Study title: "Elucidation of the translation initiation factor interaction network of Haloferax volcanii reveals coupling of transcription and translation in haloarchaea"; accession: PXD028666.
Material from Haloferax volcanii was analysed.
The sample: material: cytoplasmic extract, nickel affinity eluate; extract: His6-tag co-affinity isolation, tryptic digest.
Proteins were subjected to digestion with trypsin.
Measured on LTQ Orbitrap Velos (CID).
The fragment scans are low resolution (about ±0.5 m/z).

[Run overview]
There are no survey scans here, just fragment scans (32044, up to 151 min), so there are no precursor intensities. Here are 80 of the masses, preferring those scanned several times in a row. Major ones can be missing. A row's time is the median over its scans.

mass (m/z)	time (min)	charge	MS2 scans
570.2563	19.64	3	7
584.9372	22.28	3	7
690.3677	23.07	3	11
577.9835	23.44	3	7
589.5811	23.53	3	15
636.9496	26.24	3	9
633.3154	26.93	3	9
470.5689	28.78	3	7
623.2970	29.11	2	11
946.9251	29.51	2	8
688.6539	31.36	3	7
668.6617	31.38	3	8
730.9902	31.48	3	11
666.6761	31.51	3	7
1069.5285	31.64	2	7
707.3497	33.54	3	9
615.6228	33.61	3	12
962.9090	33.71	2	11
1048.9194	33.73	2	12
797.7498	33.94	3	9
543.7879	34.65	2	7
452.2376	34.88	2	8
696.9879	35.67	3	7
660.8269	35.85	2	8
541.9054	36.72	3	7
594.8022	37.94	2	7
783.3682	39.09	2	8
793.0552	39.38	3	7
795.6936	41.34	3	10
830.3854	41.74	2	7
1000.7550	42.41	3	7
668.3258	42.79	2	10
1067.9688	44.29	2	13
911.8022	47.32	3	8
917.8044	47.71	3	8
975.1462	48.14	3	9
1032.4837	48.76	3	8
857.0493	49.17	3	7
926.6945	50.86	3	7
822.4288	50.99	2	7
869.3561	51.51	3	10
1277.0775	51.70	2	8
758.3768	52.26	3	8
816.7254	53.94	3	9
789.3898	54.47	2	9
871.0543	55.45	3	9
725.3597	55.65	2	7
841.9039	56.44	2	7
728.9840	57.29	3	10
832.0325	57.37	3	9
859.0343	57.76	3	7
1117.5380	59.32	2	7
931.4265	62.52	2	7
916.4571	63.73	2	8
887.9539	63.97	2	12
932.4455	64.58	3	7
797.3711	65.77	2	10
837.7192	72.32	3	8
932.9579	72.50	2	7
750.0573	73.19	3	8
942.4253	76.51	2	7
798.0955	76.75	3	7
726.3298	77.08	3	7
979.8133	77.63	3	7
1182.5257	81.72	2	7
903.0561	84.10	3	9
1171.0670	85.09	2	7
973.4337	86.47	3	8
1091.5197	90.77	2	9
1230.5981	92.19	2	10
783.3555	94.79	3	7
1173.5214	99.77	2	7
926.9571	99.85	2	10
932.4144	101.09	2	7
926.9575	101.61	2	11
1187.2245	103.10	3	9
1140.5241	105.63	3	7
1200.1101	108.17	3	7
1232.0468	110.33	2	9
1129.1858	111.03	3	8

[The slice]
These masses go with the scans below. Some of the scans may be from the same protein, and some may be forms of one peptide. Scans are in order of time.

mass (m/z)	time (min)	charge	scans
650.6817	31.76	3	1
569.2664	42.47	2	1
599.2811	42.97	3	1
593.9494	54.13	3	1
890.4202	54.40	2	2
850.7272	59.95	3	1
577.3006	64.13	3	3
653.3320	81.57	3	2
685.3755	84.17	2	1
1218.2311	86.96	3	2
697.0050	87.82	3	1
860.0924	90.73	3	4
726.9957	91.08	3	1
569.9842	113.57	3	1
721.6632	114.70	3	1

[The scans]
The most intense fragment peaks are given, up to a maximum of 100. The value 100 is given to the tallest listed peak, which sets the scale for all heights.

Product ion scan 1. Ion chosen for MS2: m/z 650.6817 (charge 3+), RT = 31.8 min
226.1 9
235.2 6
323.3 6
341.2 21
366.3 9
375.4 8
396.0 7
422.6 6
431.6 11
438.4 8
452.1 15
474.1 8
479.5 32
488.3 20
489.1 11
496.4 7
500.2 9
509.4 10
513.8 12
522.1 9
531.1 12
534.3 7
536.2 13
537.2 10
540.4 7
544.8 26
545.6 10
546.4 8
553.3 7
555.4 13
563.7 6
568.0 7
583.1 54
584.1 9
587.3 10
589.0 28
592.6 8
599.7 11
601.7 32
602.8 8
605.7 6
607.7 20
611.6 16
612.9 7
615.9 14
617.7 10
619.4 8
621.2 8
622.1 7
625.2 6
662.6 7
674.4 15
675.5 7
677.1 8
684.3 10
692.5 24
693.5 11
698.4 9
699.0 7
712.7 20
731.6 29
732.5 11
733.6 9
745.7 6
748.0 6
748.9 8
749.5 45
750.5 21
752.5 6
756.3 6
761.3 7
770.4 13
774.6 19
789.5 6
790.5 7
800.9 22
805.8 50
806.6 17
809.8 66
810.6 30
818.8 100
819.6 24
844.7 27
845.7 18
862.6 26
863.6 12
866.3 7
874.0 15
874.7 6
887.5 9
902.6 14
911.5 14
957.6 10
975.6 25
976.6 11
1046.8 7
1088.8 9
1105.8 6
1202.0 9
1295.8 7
Suggested sequence: ADKPHQNLAIIGHVDHGK
Est. probability: 99%
Protein: a variant or close relative of Elongation factor 1-alpha (tuf, A0A6C0USX6)
Peak identities: y3-H2O at 323.3 | y3 at 341.2 | y7(2+) at 375.4 | b9-H2O(2+) or y9-H2O(2+) at 479.5 | b9(2+) or y9(2+) at 488.3 | y5 at 555.4 | b16(3+) or y16-H2O(3+) at 583.1 | b11-H2O(2+) at 592.6 | b11(2+) at 601.7 | y6 at 692.5 | y6 M+1 at 693.5 | b13(2+) at 698.4 | b14(2+) at 748.0 | y7 at 749.5 | y7 M+1 at 750.5 | b15(2+) at 805.8 | y15(2+) at 818.8 | y8 at 862.6 | y8 M+1 at 863.6 | b16(2+) at 874.0 | b8-NH3 at 887.5 | b17(2+) at 902.6 | b9-H2O or y9-H2O at 957.6 | y9 or b9 at 975.6 | y10 at 1046.8 | b10 at 1088.8

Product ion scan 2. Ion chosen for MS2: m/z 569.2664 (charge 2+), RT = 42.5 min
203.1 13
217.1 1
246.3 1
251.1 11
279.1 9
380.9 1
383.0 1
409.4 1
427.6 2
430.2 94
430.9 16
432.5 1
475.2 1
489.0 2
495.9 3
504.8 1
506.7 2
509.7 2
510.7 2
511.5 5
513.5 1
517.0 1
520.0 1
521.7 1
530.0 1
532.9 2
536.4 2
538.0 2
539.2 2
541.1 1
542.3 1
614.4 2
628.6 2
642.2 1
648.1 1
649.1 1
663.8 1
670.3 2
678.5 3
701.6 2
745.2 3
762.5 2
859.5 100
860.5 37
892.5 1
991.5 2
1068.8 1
Suggested sequence: FMPSDAGGEVK
Est. probability: 99%
Protein: a variant or close relative of Elongation factor 1-alpha (tuf, A0A6C0USX6)
Peak identities: a2 at 251.1 | b2 at 279.1 | y9(2+) at 430.2 | y10(2+) at 495.9 | y8 at 762.5 | y9 at 859.5 | y9 M+1 at 860.5 | b10 at 991.5

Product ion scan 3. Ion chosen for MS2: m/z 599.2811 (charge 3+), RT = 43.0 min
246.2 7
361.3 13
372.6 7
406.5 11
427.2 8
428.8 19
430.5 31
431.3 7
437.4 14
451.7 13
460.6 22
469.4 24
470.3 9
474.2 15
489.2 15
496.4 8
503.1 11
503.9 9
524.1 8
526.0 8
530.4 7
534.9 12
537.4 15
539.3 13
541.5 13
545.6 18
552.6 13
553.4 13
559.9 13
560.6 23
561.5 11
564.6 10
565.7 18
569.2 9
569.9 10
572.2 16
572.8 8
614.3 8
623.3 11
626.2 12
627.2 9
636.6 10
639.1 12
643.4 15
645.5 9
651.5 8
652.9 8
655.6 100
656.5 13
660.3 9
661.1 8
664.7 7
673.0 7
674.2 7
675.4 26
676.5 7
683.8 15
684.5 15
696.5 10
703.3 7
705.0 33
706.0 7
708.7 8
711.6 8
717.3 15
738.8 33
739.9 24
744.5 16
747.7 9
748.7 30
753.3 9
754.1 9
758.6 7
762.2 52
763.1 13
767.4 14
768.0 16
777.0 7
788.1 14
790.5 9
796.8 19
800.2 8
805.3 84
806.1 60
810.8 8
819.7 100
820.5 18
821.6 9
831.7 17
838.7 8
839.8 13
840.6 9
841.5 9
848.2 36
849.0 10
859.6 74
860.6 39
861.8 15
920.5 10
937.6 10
Relative to scan 2, the neutral mass is about 658.30 Da heavier. The peaks in common include that scan's y9 and y9(2+). Shifted by that mass: that scan's b2 to 937.6 (b8 here).
Suggested sequence: TGDNVRFM[Oxidation]PSDAGGEVK
Est. probability: 99%
Protein: a variant or close relative of Elongation factor 1-alpha (tuf, A0A6C0USX6)
Peak identities: y9(2+) at 430.5 | b8(2+) or b5-H2O at 469.4 | y5 at 489.2 | b6 at 643.4 | y12(2+) at 655.6 | y7 at 675.4 | y7 M+1 at 676.5 | y13(2+) at 705.0 | b14(2+) at 711.6 | y14(2+) at 762.2 | b7 at 790.5 | y15(2+) at 819.7 | y16(2+) at 848.2 | y9 at 859.6 | y9 M+1 at 860.6 | b8 at 937.6

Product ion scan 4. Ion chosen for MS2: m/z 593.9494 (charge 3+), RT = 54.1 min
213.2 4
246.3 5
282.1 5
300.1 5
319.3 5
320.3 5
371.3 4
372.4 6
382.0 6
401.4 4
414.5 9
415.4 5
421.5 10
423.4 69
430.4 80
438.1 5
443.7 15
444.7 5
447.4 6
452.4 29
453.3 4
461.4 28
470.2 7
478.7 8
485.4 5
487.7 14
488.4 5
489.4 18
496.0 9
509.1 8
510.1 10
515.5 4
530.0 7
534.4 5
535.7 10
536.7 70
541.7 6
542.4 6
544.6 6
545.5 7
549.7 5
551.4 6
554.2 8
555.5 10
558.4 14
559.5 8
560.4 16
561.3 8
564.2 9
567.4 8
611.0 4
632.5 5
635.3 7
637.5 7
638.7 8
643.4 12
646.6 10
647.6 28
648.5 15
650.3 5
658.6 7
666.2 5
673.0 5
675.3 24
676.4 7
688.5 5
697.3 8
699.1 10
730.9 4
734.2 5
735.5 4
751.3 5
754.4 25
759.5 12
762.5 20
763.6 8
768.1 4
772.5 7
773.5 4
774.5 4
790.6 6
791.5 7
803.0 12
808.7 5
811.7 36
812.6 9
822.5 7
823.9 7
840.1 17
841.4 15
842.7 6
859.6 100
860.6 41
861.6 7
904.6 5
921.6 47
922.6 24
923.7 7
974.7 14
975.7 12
Against scan 3, this peptide measures about 16.00 Da lighter. Shared peaks include scan 3's b6, y5, y9 and y9(2+). Shifted by that mass, divided by the ion's charge: scan 3's b8 to 921.6, y12(2+) to 647.6, y13(2+) to 697.3, y14(2+) to 754.4, y15(2+) to 811.7.
Suggested sequence: TGDNVRFMPSDAGGEVK
Est. probability: 99%
Protein: a variant or close relative of Elongation factor 1-alpha (tuf, A0A6C0USX6)
Peak identities: y9-H2O(2+) at 421.5 | y9(2+) at 430.4 | b8-H2O(2+) at 452.4 | b8(2+) at 461.4 | y5 at 489.4 | y10(2+) at 496.0 | b9(2+) at 510.1 | y6-H2O at 542.4 | y6 at 560.4 | y6 M+1 at 561.3 | b6 at 643.4 | b12(2+) at 646.6 | y12(2+) at 647.6 | b13(2+) at 675.3 | y13(2+) at 697.3 | y14(2+) at 754.4 | y8 at 762.5 | y8 M+1 at 763.6 | b7-H2O at 772.5 | y15(2+) at 811.7 | y16(2+) at 840.1 | y9 at 859.6 | y9 M+1 at 860.6 | b8 at 921.6 | b8 M+1 at 922.6

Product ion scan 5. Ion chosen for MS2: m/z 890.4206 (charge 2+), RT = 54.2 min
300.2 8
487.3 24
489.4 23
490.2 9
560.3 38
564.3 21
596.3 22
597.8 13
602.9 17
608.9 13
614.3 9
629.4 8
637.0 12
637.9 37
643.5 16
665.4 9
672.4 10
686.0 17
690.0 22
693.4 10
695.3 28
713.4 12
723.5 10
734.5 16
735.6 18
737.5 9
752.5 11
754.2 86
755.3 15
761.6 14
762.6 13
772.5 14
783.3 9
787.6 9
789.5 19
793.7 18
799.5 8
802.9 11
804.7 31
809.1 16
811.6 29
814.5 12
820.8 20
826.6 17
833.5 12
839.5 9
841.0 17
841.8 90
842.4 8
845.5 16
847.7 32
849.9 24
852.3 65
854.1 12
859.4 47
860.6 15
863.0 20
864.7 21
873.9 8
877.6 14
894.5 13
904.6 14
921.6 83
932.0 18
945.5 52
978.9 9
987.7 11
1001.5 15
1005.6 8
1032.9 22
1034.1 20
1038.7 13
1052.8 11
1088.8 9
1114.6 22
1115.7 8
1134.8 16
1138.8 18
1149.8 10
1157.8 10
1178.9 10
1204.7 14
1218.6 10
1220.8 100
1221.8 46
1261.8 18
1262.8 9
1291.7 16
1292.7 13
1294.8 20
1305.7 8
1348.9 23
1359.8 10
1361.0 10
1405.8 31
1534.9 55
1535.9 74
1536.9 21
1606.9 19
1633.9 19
The same neutral mass as scan 4, at another charge and at about the same time. Shared peaks include that scan's b6, b8, y5, y6, y9, y14(2+) and y15(2+).
Suggested sequence: TGDNVRFMPSDAGGEVK
Est. probability: 99%
Protein: a variant or close relative of Elongation factor 1-alpha (tuf, A0A6C0USX6)
Peak identities: b5 at 487.3 | y5 at 489.4 | y6 at 560.3 | b6 at 643.5 | y14(2+) at 754.2 | b7-H2O at 772.5 | y15(2+) at 811.6 | y9 at 859.4 | y9 M+1 at 860.6 | b8-NH3 at 904.6 | b8 at 921.6 | b9-NH3 at 1001.5 | b11 at 1220.8 | b11 M+1 at 1221.8 | b12 at 1291.7 | b12 M+1 at 1292.7 | b13 at 1348.9 | b14 at 1405.8 | b15 at 1534.9 | b16 at 1633.9

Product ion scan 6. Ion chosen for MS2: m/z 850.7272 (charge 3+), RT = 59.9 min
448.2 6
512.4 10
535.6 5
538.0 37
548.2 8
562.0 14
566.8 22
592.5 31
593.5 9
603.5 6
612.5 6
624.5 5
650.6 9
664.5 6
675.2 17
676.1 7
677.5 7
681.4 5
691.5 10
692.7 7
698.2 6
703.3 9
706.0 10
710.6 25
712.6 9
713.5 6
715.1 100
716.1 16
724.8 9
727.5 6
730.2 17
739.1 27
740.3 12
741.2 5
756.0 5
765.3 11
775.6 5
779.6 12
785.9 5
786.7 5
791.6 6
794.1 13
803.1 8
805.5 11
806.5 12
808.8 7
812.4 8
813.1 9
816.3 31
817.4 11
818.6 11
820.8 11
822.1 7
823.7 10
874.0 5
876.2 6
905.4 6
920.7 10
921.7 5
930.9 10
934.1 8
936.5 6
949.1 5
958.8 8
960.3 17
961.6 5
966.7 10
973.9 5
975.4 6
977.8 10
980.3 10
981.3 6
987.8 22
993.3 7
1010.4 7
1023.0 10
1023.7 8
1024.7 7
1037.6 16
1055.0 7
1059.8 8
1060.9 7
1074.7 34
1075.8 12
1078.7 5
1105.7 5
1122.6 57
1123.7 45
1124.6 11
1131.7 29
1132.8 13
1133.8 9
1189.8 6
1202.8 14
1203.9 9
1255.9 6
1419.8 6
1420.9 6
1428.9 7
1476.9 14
Suggested sequence: TIEM[Oxidation]HHEEVPEAGPGDNVGFNVR
Est. probability: 98%
Protein: a variant or close relative of Elongation factor 1-alpha (tuf, A0A6C0USX6)
Peak identities: b8(2+) at 512.4 | y4 at 535.6 | y10(2+) at 538.0 | b9(2+) at 562.0 | y11(2+) at 566.8 | y5 at 592.5 | y5 M+1 at 593.5 | b11(2+) at 675.2 | y6 at 691.5 | b12(2+) at 710.6 | y14(2+) at 715.1 | b13-H2O(2+) at 730.2 | b13(2+) at 739.1 | b6 at 765.3 | y7 at 805.5 | b15(2+) at 816.3 | y8 at 920.7 | y8 M+1 at 921.7 | y9 at 977.8 | b18(2+) at 980.3 | b8 at 1023.7 | y10 at 1074.7 | y10 M+1 at 1075.8 | b9 at 1122.6 | b9 M+1 at 1123.7 | y11 at 1131.7 | y11 M+1 at 1132.8 | y12 at 1202.8 | y12 M+1 at 1203.9 | b12 at 1419.8 | b12 M+1 at 1420.9 | y14 at 1428.9 | b13 at 1476.9

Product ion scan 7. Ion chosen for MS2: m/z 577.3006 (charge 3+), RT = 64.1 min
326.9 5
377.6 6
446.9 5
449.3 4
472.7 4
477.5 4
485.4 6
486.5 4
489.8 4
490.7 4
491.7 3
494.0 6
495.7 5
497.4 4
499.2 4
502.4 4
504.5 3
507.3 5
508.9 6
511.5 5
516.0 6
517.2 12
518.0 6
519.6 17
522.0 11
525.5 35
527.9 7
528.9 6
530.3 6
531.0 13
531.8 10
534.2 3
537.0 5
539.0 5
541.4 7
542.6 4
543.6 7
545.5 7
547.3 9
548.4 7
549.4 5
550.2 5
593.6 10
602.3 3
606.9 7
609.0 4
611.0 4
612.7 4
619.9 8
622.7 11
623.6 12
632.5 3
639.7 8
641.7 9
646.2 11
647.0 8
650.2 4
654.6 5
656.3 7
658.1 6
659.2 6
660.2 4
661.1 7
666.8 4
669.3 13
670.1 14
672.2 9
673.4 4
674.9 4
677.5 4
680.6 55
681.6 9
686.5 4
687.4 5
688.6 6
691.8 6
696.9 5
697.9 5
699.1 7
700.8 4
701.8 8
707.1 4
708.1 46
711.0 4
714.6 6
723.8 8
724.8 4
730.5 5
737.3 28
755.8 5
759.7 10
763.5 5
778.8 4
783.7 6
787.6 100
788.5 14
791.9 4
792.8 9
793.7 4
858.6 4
Suggested sequence: GVTIDIAHQRFDTEK
Est. probability: 98%
Protein: a variant or close relative of Elongation factor 1-alpha (tuf, A0A6C0USX6)
Peak identities: y8-H2O(2+) at 522.0 | y13(3+) at 525.5 | y8(2+) at 531.0 | b11(2+) at 619.9 | y10(2+) at 622.7 | y11(2+) at 680.6 | y12(2+) at 737.3 | y13(2+) at 787.6 | b14(2+) at 792.8

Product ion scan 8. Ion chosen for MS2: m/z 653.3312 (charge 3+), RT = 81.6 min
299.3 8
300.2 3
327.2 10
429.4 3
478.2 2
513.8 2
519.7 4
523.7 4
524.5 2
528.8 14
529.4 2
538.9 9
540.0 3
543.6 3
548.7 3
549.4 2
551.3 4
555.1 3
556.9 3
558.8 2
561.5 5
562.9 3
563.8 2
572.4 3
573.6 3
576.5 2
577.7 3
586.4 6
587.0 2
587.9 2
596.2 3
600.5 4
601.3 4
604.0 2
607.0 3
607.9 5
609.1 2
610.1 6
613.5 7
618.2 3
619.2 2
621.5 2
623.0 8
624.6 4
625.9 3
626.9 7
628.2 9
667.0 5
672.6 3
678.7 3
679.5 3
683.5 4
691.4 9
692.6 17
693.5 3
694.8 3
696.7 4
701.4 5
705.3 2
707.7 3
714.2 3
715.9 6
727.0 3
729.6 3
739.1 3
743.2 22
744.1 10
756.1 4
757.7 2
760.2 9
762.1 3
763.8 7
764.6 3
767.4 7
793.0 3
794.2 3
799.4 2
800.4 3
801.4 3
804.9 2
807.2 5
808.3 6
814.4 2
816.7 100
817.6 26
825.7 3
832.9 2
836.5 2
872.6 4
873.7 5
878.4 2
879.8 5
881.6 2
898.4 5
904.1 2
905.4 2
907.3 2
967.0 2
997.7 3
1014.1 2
Suggested sequence: YYFTIVDTPGHRDFVK
Est. probability: 99%
Protein: a variant or close relative of Elongation factor 1-alpha (tuf, A0A6C0USX6)
Peak identities: b2 at 327.2 | y9(2+) at 528.8 | y12(2+) at 692.6 | y13(2+) at 743.2 | y6 at 801.4 | y14(2+) at 816.7

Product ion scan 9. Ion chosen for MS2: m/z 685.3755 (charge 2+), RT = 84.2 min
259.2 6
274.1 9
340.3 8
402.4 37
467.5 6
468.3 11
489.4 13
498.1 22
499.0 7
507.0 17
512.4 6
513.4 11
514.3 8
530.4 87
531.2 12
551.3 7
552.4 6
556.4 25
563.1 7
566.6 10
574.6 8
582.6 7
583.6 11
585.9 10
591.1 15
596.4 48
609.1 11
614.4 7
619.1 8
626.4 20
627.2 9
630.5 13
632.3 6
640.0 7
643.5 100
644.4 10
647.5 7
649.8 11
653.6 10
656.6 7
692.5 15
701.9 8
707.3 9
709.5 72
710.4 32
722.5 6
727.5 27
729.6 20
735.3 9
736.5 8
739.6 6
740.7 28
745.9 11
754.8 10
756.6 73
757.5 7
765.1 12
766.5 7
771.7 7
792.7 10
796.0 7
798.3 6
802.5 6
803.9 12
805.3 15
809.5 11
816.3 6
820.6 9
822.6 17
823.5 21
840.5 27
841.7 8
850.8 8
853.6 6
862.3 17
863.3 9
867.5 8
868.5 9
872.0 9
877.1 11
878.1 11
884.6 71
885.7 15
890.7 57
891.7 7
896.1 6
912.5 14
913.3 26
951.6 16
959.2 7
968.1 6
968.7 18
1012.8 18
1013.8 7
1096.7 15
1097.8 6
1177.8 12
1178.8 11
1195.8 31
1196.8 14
Suggested sequence: EEVQQLLQQVR
Est. probability: 99%
Protein: a variant or close relative of Elongation factor 1-alpha (tuf, A0A6C0USX6)
Peak identities: b2 at 259.2 | y2 at 274.1 | b3-H2O at 340.3 | y3 at 402.4 | b4-H2O at 468.3 | y8(2+) at 507.0 | y4-H2O at 512.4 | y4-NH3 at 513.4 | y4 at 530.4 | y4 M+1 at 531.2 | y9(2+) at 556.4 | b5-H2O at 596.4 | b5 at 614.4 | y5 at 643.5 | y5 M+1 at 644.4 | b6-H2O at 709.5 | b6-H2O M+1 at 710.4 | b6 at 727.5 | y6-NH3 at 739.6 | y6 at 756.6 | y6 M+1 at 757.5 | b7-H2O at 822.6 | b7-NH3 at 823.5 | b7 at 840.5 | b7 M+1 at 841.7 | y7-NH3 at 867.5 | y7 at 884.6 | y7 M+1 at 885.7 | b8-NH3 at 951.6 | b8 at 968.7 | y8 at 1012.8 | y8 M+1 at 1013.8 | b9 at 1096.7 | b9 M+1 at 1097.8 | b10 at 1195.8 | b10 M+1 at 1196.8

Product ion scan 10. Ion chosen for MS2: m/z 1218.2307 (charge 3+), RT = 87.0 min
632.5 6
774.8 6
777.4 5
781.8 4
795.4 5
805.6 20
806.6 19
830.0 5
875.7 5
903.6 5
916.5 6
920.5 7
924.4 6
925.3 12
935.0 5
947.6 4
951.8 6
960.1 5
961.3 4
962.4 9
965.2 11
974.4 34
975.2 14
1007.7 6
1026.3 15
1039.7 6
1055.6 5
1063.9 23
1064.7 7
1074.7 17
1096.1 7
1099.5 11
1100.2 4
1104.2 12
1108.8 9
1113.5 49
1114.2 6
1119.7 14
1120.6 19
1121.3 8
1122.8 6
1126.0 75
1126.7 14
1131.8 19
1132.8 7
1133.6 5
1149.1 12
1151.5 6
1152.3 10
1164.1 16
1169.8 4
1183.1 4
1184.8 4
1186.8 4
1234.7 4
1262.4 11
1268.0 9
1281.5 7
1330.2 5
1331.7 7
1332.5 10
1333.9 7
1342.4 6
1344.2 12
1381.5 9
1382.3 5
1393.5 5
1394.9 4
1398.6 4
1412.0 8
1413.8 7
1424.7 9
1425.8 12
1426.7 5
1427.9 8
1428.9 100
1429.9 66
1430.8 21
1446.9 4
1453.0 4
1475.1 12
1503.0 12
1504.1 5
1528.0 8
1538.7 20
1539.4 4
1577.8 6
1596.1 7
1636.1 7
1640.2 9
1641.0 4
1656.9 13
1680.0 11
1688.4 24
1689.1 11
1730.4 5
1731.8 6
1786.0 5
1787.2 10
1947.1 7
Against scan 6, the neutral mass is about 1102.51 Da heavier. Recurring here: that scan's y7, y10, y11 and y14. Shifted by that mass, divided by the ion's charge: that scan's b8(2+) to 1063.9 (b19(2+) here), b9(2+) to 1113.5 (b20(2+) here).
Suggested sequence: FMPSDAGGEVKTIEMHHEEVPEAGPGDNVGFNVR
Est. probability: 99%
Protein: a variant or close relative of Elongation factor 1-alpha (tuf, A0A6C0USX6)
Peak identities: y7 at 805.6 | y8-NH3 at 903.6 | y18(2+) at 962.4 | y29(3+) at 1026.3 | b19(2+) at 1063.9 | y10 at 1074.7 | y20(2+) at 1096.1 | b20-H2O(2+) at 1104.2 | b20(2+) at 1113.5 | b11 at 1119.7 | y11 at 1131.8 | y11 M+1 at 1132.8 | y12-H2O at 1184.8 | y23(2+) at 1268.0 | b13 at 1333.9 | y25(2+) at 1381.5 | b27(2+) at 1424.7 | y14 at 1428.9 | y14 M+1 at 1429.9 | y28(2+) at 1503.0 | y15 at 1528.0 | y29(2+) at 1538.7 | y30(2+) at 1596.1 | y16 at 1656.9 | y17 at 1786.0

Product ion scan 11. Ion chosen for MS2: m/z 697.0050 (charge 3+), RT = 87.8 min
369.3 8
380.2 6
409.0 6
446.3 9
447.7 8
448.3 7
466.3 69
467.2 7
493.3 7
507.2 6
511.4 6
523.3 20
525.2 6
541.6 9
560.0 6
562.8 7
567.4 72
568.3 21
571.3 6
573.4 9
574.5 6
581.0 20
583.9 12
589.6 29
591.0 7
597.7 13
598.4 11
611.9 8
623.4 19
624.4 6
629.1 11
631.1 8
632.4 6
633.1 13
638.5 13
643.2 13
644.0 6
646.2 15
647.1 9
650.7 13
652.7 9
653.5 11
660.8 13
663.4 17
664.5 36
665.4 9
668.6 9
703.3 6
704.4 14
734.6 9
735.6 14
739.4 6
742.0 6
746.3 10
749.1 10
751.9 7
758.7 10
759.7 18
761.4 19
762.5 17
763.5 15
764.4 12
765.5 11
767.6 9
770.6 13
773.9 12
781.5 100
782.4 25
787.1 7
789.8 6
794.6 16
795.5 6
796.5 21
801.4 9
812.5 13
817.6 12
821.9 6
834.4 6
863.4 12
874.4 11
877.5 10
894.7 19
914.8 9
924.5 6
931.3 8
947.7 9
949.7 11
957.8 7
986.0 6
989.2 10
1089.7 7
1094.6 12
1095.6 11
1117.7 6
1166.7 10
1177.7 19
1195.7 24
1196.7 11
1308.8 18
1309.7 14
Suggested sequence: FDTEKYYFTIVDTPGHR
Est. probability: 99%
Protein: a variant or close relative of Elongation factor 1-alpha (tuf, A0A6C0USX6)
Peak identities: y3 at 369.3 | y4 at 466.3 | y4 M+1 at 467.2 | b4 at 493.3 | y5 at 567.4 | y5 M+1 at 568.3 | b9(2+) at 598.4 | y11(2+) at 653.5 | y6-H2O at 664.5 | y6-H2O M+1 at 665.4 | b11(2+) at 704.4 | y7 at 781.5 | y7 M+1 at 782.4 | b13(2+) at 812.5 | y14(2+) at 863.4 | y8 at 894.7 | b7 at 947.7 | b8 at 1094.6 | b9 at 1195.7 | b9 M+1 at 1196.7 | b10 at 1308.8 | b10 M+1 at 1309.7

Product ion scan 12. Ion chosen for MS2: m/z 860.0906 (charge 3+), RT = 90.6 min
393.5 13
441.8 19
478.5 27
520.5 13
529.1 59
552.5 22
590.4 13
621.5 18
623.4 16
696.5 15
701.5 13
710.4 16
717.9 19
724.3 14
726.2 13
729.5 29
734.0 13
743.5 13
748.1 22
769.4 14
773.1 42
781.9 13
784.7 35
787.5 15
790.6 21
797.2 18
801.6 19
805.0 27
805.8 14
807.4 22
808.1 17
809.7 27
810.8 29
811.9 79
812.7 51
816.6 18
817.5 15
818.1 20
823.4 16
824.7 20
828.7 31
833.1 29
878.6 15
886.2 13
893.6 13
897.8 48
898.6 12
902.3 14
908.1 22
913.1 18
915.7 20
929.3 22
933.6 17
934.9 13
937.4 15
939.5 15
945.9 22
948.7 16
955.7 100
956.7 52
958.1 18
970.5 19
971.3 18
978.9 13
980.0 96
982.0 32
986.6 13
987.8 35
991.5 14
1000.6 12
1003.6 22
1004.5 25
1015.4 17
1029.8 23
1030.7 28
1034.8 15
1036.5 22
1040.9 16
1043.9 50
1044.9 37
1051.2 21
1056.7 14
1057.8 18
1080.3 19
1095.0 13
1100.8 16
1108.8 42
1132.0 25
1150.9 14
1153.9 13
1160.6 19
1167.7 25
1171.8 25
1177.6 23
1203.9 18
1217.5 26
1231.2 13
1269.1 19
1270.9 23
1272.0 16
Relative to scan 11, this peptide measures about 489.26 Da heavier. Shifted by that mass: scan 11's y4 to 955.7 (y8 here), y5 to 1056.7 (y9 here), y7 to 1270.9 (y11 here).
Suggested sequence: FDTEKYYFTIVDTPGHRDFVK
Est. probability: 98%
Protein: a variant or close relative of Elongation factor 1-alpha (tuf, A0A6C0USX6)
Peak identities: y3 at 393.5 | y9(2+) at 529.1 | b5 at 621.5 | y19(3+) at 773.1 | b6 at 784.7 | y6 at 801.6 | y14(2+) at 816.6 | y8 at 955.7 | y8 M+1 at 956.7 | y16(2+) at 980.0 | y17(2+) at 1043.9 | y9 at 1056.7 | y10 at 1171.8 | y11 at 1270.9 | y11 M+1 at 1272.0

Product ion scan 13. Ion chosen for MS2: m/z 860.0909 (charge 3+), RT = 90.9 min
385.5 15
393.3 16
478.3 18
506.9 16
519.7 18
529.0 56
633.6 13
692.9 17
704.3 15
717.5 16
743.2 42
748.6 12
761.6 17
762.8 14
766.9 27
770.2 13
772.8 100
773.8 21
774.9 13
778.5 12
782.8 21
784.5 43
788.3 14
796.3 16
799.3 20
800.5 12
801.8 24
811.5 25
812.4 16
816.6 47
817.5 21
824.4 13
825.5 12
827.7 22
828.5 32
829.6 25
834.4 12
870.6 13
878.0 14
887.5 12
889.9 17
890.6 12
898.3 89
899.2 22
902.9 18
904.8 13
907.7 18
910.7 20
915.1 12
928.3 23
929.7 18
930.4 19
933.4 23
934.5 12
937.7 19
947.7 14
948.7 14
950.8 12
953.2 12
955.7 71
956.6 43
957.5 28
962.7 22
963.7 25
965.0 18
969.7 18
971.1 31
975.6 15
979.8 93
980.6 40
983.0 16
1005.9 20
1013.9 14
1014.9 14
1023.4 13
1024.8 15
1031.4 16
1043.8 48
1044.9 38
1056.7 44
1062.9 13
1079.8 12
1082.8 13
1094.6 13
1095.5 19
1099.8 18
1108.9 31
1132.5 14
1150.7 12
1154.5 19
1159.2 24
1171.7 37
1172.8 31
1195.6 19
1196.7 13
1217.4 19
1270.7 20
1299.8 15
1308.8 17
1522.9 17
Same precursor as scan 12 and at about the same time. Shared peaks include scan 12's y8, y9, y9(2+), y10, y11, y14(2+), y16(2+) and y17(2+).
Suggested sequence: FDTEKYYFTIVDTPGHRDFVK
Est. probability: 99%
Protein: a variant or close relative of Elongation factor 1-alpha (tuf, A0A6C0USX6)
Peak identities: y3 at 393.3 | y9(2+) at 529.0 | y13(2+) at 743.2 | b6 at 784.5 | y14(2+) at 816.6 | y15(2+) at 898.3 | y8-H2O at 937.7 | b7 at 947.7 | y8 at 955.7 | y8 M+1 at 956.6 | y16(2+) at 979.8 | y17(2+) at 1043.8 | y9 at 1056.7 | b8 at 1094.6 | y10 at 1171.7 | y10 M+1 at 1172.8 | b9 at 1195.6 | b9 M+1 at 1196.7 | y11 at 1270.7 | b10 at 1308.8 | b12 at 1522.9

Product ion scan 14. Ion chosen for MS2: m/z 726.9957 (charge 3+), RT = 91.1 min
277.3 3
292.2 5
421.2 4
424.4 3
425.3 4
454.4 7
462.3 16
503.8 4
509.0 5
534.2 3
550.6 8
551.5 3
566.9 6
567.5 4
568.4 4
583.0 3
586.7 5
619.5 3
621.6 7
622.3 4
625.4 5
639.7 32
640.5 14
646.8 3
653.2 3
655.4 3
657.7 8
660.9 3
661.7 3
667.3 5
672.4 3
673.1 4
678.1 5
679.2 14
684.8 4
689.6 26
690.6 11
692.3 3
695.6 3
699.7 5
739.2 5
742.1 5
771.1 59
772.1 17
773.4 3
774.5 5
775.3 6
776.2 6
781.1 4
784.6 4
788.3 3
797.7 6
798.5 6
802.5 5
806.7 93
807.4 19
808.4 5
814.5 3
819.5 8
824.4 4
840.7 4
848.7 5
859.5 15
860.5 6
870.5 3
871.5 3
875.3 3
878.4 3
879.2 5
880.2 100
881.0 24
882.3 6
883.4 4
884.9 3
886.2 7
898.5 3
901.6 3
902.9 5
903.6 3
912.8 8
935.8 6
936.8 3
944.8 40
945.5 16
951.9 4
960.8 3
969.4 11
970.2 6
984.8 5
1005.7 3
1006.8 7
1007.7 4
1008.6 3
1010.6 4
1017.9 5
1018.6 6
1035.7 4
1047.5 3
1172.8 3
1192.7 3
Suggested sequence: SGFEFAYVM[Oxidation]DNLAEERER
Est. probability: 99%
Protein: a variant or close relative of Elongation factor 1-alpha (tuf, A0A6C0USX6)
Peak identities: b3 at 292.2 | b4 at 421.2 | y10(2+) or b11(2+) at 639.7 | y16(3+) at 679.2 | y11(2+) at 689.6 | y12(2+) at 771.1 | b7 at 802.5 | y13(2+) at 806.7 | y14(2+) at 880.2 | y15(2+) at 944.8

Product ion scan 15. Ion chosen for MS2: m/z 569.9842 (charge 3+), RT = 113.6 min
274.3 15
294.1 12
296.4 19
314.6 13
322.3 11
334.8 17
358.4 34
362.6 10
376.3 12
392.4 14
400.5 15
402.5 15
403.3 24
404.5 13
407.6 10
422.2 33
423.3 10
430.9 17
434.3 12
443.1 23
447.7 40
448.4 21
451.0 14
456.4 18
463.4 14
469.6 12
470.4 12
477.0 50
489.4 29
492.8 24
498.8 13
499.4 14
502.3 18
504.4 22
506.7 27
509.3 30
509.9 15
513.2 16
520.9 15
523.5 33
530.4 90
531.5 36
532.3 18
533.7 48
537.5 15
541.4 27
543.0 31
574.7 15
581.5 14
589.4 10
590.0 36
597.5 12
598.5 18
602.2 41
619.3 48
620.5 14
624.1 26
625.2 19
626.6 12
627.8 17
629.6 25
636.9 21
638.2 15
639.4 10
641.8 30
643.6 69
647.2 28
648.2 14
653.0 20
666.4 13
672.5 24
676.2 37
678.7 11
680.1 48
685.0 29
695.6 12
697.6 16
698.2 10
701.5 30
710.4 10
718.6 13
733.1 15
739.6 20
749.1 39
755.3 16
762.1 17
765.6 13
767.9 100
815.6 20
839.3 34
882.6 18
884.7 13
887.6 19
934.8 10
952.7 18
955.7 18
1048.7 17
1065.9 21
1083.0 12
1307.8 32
Relative to scan 9, this peptide measures about 338.19 Da heavier. Recurring here: that scan's y2, y4, y5 and y8(2+).
Suggested sequence: [Gln->pyro-Glu]-QVKEEVQQLLQQVR
Est. probability: 99%
Protein: a variant or close relative of Elongation factor 1-alpha (tuf, A0A6C0USX6)
Peak identities: y2 at 274.3 | b8(2+) at 477.0 | y8(2+) at 506.7 | y4 at 530.4 | y4 M+1 at 531.5 | b9(2+) at 533.7 | b10(2+) at 590.0 | y5 at 643.6 | b13(2+) at 767.9

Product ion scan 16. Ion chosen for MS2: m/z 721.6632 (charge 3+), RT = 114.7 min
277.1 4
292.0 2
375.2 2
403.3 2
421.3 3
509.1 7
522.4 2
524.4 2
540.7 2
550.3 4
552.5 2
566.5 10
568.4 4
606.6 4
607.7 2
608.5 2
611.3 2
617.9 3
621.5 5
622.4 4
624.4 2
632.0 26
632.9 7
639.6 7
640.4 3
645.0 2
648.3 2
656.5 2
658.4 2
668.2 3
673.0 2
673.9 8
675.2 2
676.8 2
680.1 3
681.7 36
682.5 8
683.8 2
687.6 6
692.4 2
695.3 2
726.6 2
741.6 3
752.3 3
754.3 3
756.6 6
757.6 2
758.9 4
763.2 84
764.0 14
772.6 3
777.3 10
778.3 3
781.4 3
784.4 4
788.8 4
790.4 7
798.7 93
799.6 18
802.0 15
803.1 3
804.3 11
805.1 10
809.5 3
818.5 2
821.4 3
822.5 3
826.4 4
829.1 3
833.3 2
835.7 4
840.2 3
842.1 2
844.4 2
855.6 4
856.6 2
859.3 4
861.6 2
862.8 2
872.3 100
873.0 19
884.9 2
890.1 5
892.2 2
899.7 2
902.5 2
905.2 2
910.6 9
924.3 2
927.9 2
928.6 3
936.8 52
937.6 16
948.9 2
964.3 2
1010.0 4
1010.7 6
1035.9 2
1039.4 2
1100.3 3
Against scan 14, the neutral mass is about 16.00 Da lighter. The peaks in common include scan 14's b4. Shifted by that mass, divided by the ion's charge: that scan's y11(2+) to 681.7, y12(2+) to 763.2, y13(2+) to 798.7, y14(2+) to 872.3, y15(2+) to 936.8.
Suggested sequence: SGFEFAYVMDNLAEERER
Est. probability: 99%
Protein: a variant or close relative of Elongation factor 1-alpha (tuf, A0A6C0USX6)
Peak identities: b4 at 421.3 | y9(2+) at 566.5 | y10(2+) at 632.0 | y11(2+) at 681.7 | y12(2+) at 763.2 | y13(2+) at 798.7 | y14(2+) at 872.3 | y15(2+) at 936.8 | y16(2+) at 1010.0

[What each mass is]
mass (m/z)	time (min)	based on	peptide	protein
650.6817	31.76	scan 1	ADKPHQNLAIIGHVDHGK	a variant or close relative of tuf
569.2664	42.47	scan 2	FMPSDAGGEVK	a variant or close relative of tuf
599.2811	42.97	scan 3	TGDNVRFM[Oxidation]PSDAGGEVK	a variant or close relative of tuf
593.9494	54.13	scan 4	TGDNVRFMPSDAGGEVK	a variant or close relative of tuf
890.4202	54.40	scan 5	TGDNVRFMPSDAGGEVK	a variant or close relative of tuf
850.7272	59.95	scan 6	TIEM[Oxidation]HHEEVPEAGPGDNVGFNVR	a variant or close relative of tuf
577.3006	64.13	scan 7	GVTIDIAHQRFDTEK	a variant or close relative of tuf
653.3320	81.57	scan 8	YYFTIVDTPGHRDFVK	a variant or close relative of tuf
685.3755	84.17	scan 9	EEVQQLLQQVR	a variant or close relative of tuf
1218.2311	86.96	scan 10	FMPSDAGGEVKTIEMHHEEVPEAGPGDNVGFNVR	a variant or close relative of tuf
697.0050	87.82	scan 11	FDTEKYYFTIVDTPGHR	a variant or close relative of tuf
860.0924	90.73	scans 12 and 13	FDTEKYYFTIVDTPGHRDFVK	a variant or close relative of tuf
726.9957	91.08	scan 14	SGFEFAYVM[Oxidation]DNLAEERER	a variant or close relative of tuf
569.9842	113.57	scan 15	[Gln->pyro-Glu]-QVKEEVQQLLQQVR	a variant or close relative of tuf
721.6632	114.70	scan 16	SGFEFAYVMDNLAEERER	a variant or close relative of tuf

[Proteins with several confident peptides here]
- Scans 1, 2, 3, 4, 5, 6, 7, 8, 9, 10, 11, 12, 13, 14, 15 and 16: 12 peptides of Elongation factor 1-alpha (tuf, A0A6C0USX6) or of its close relatives.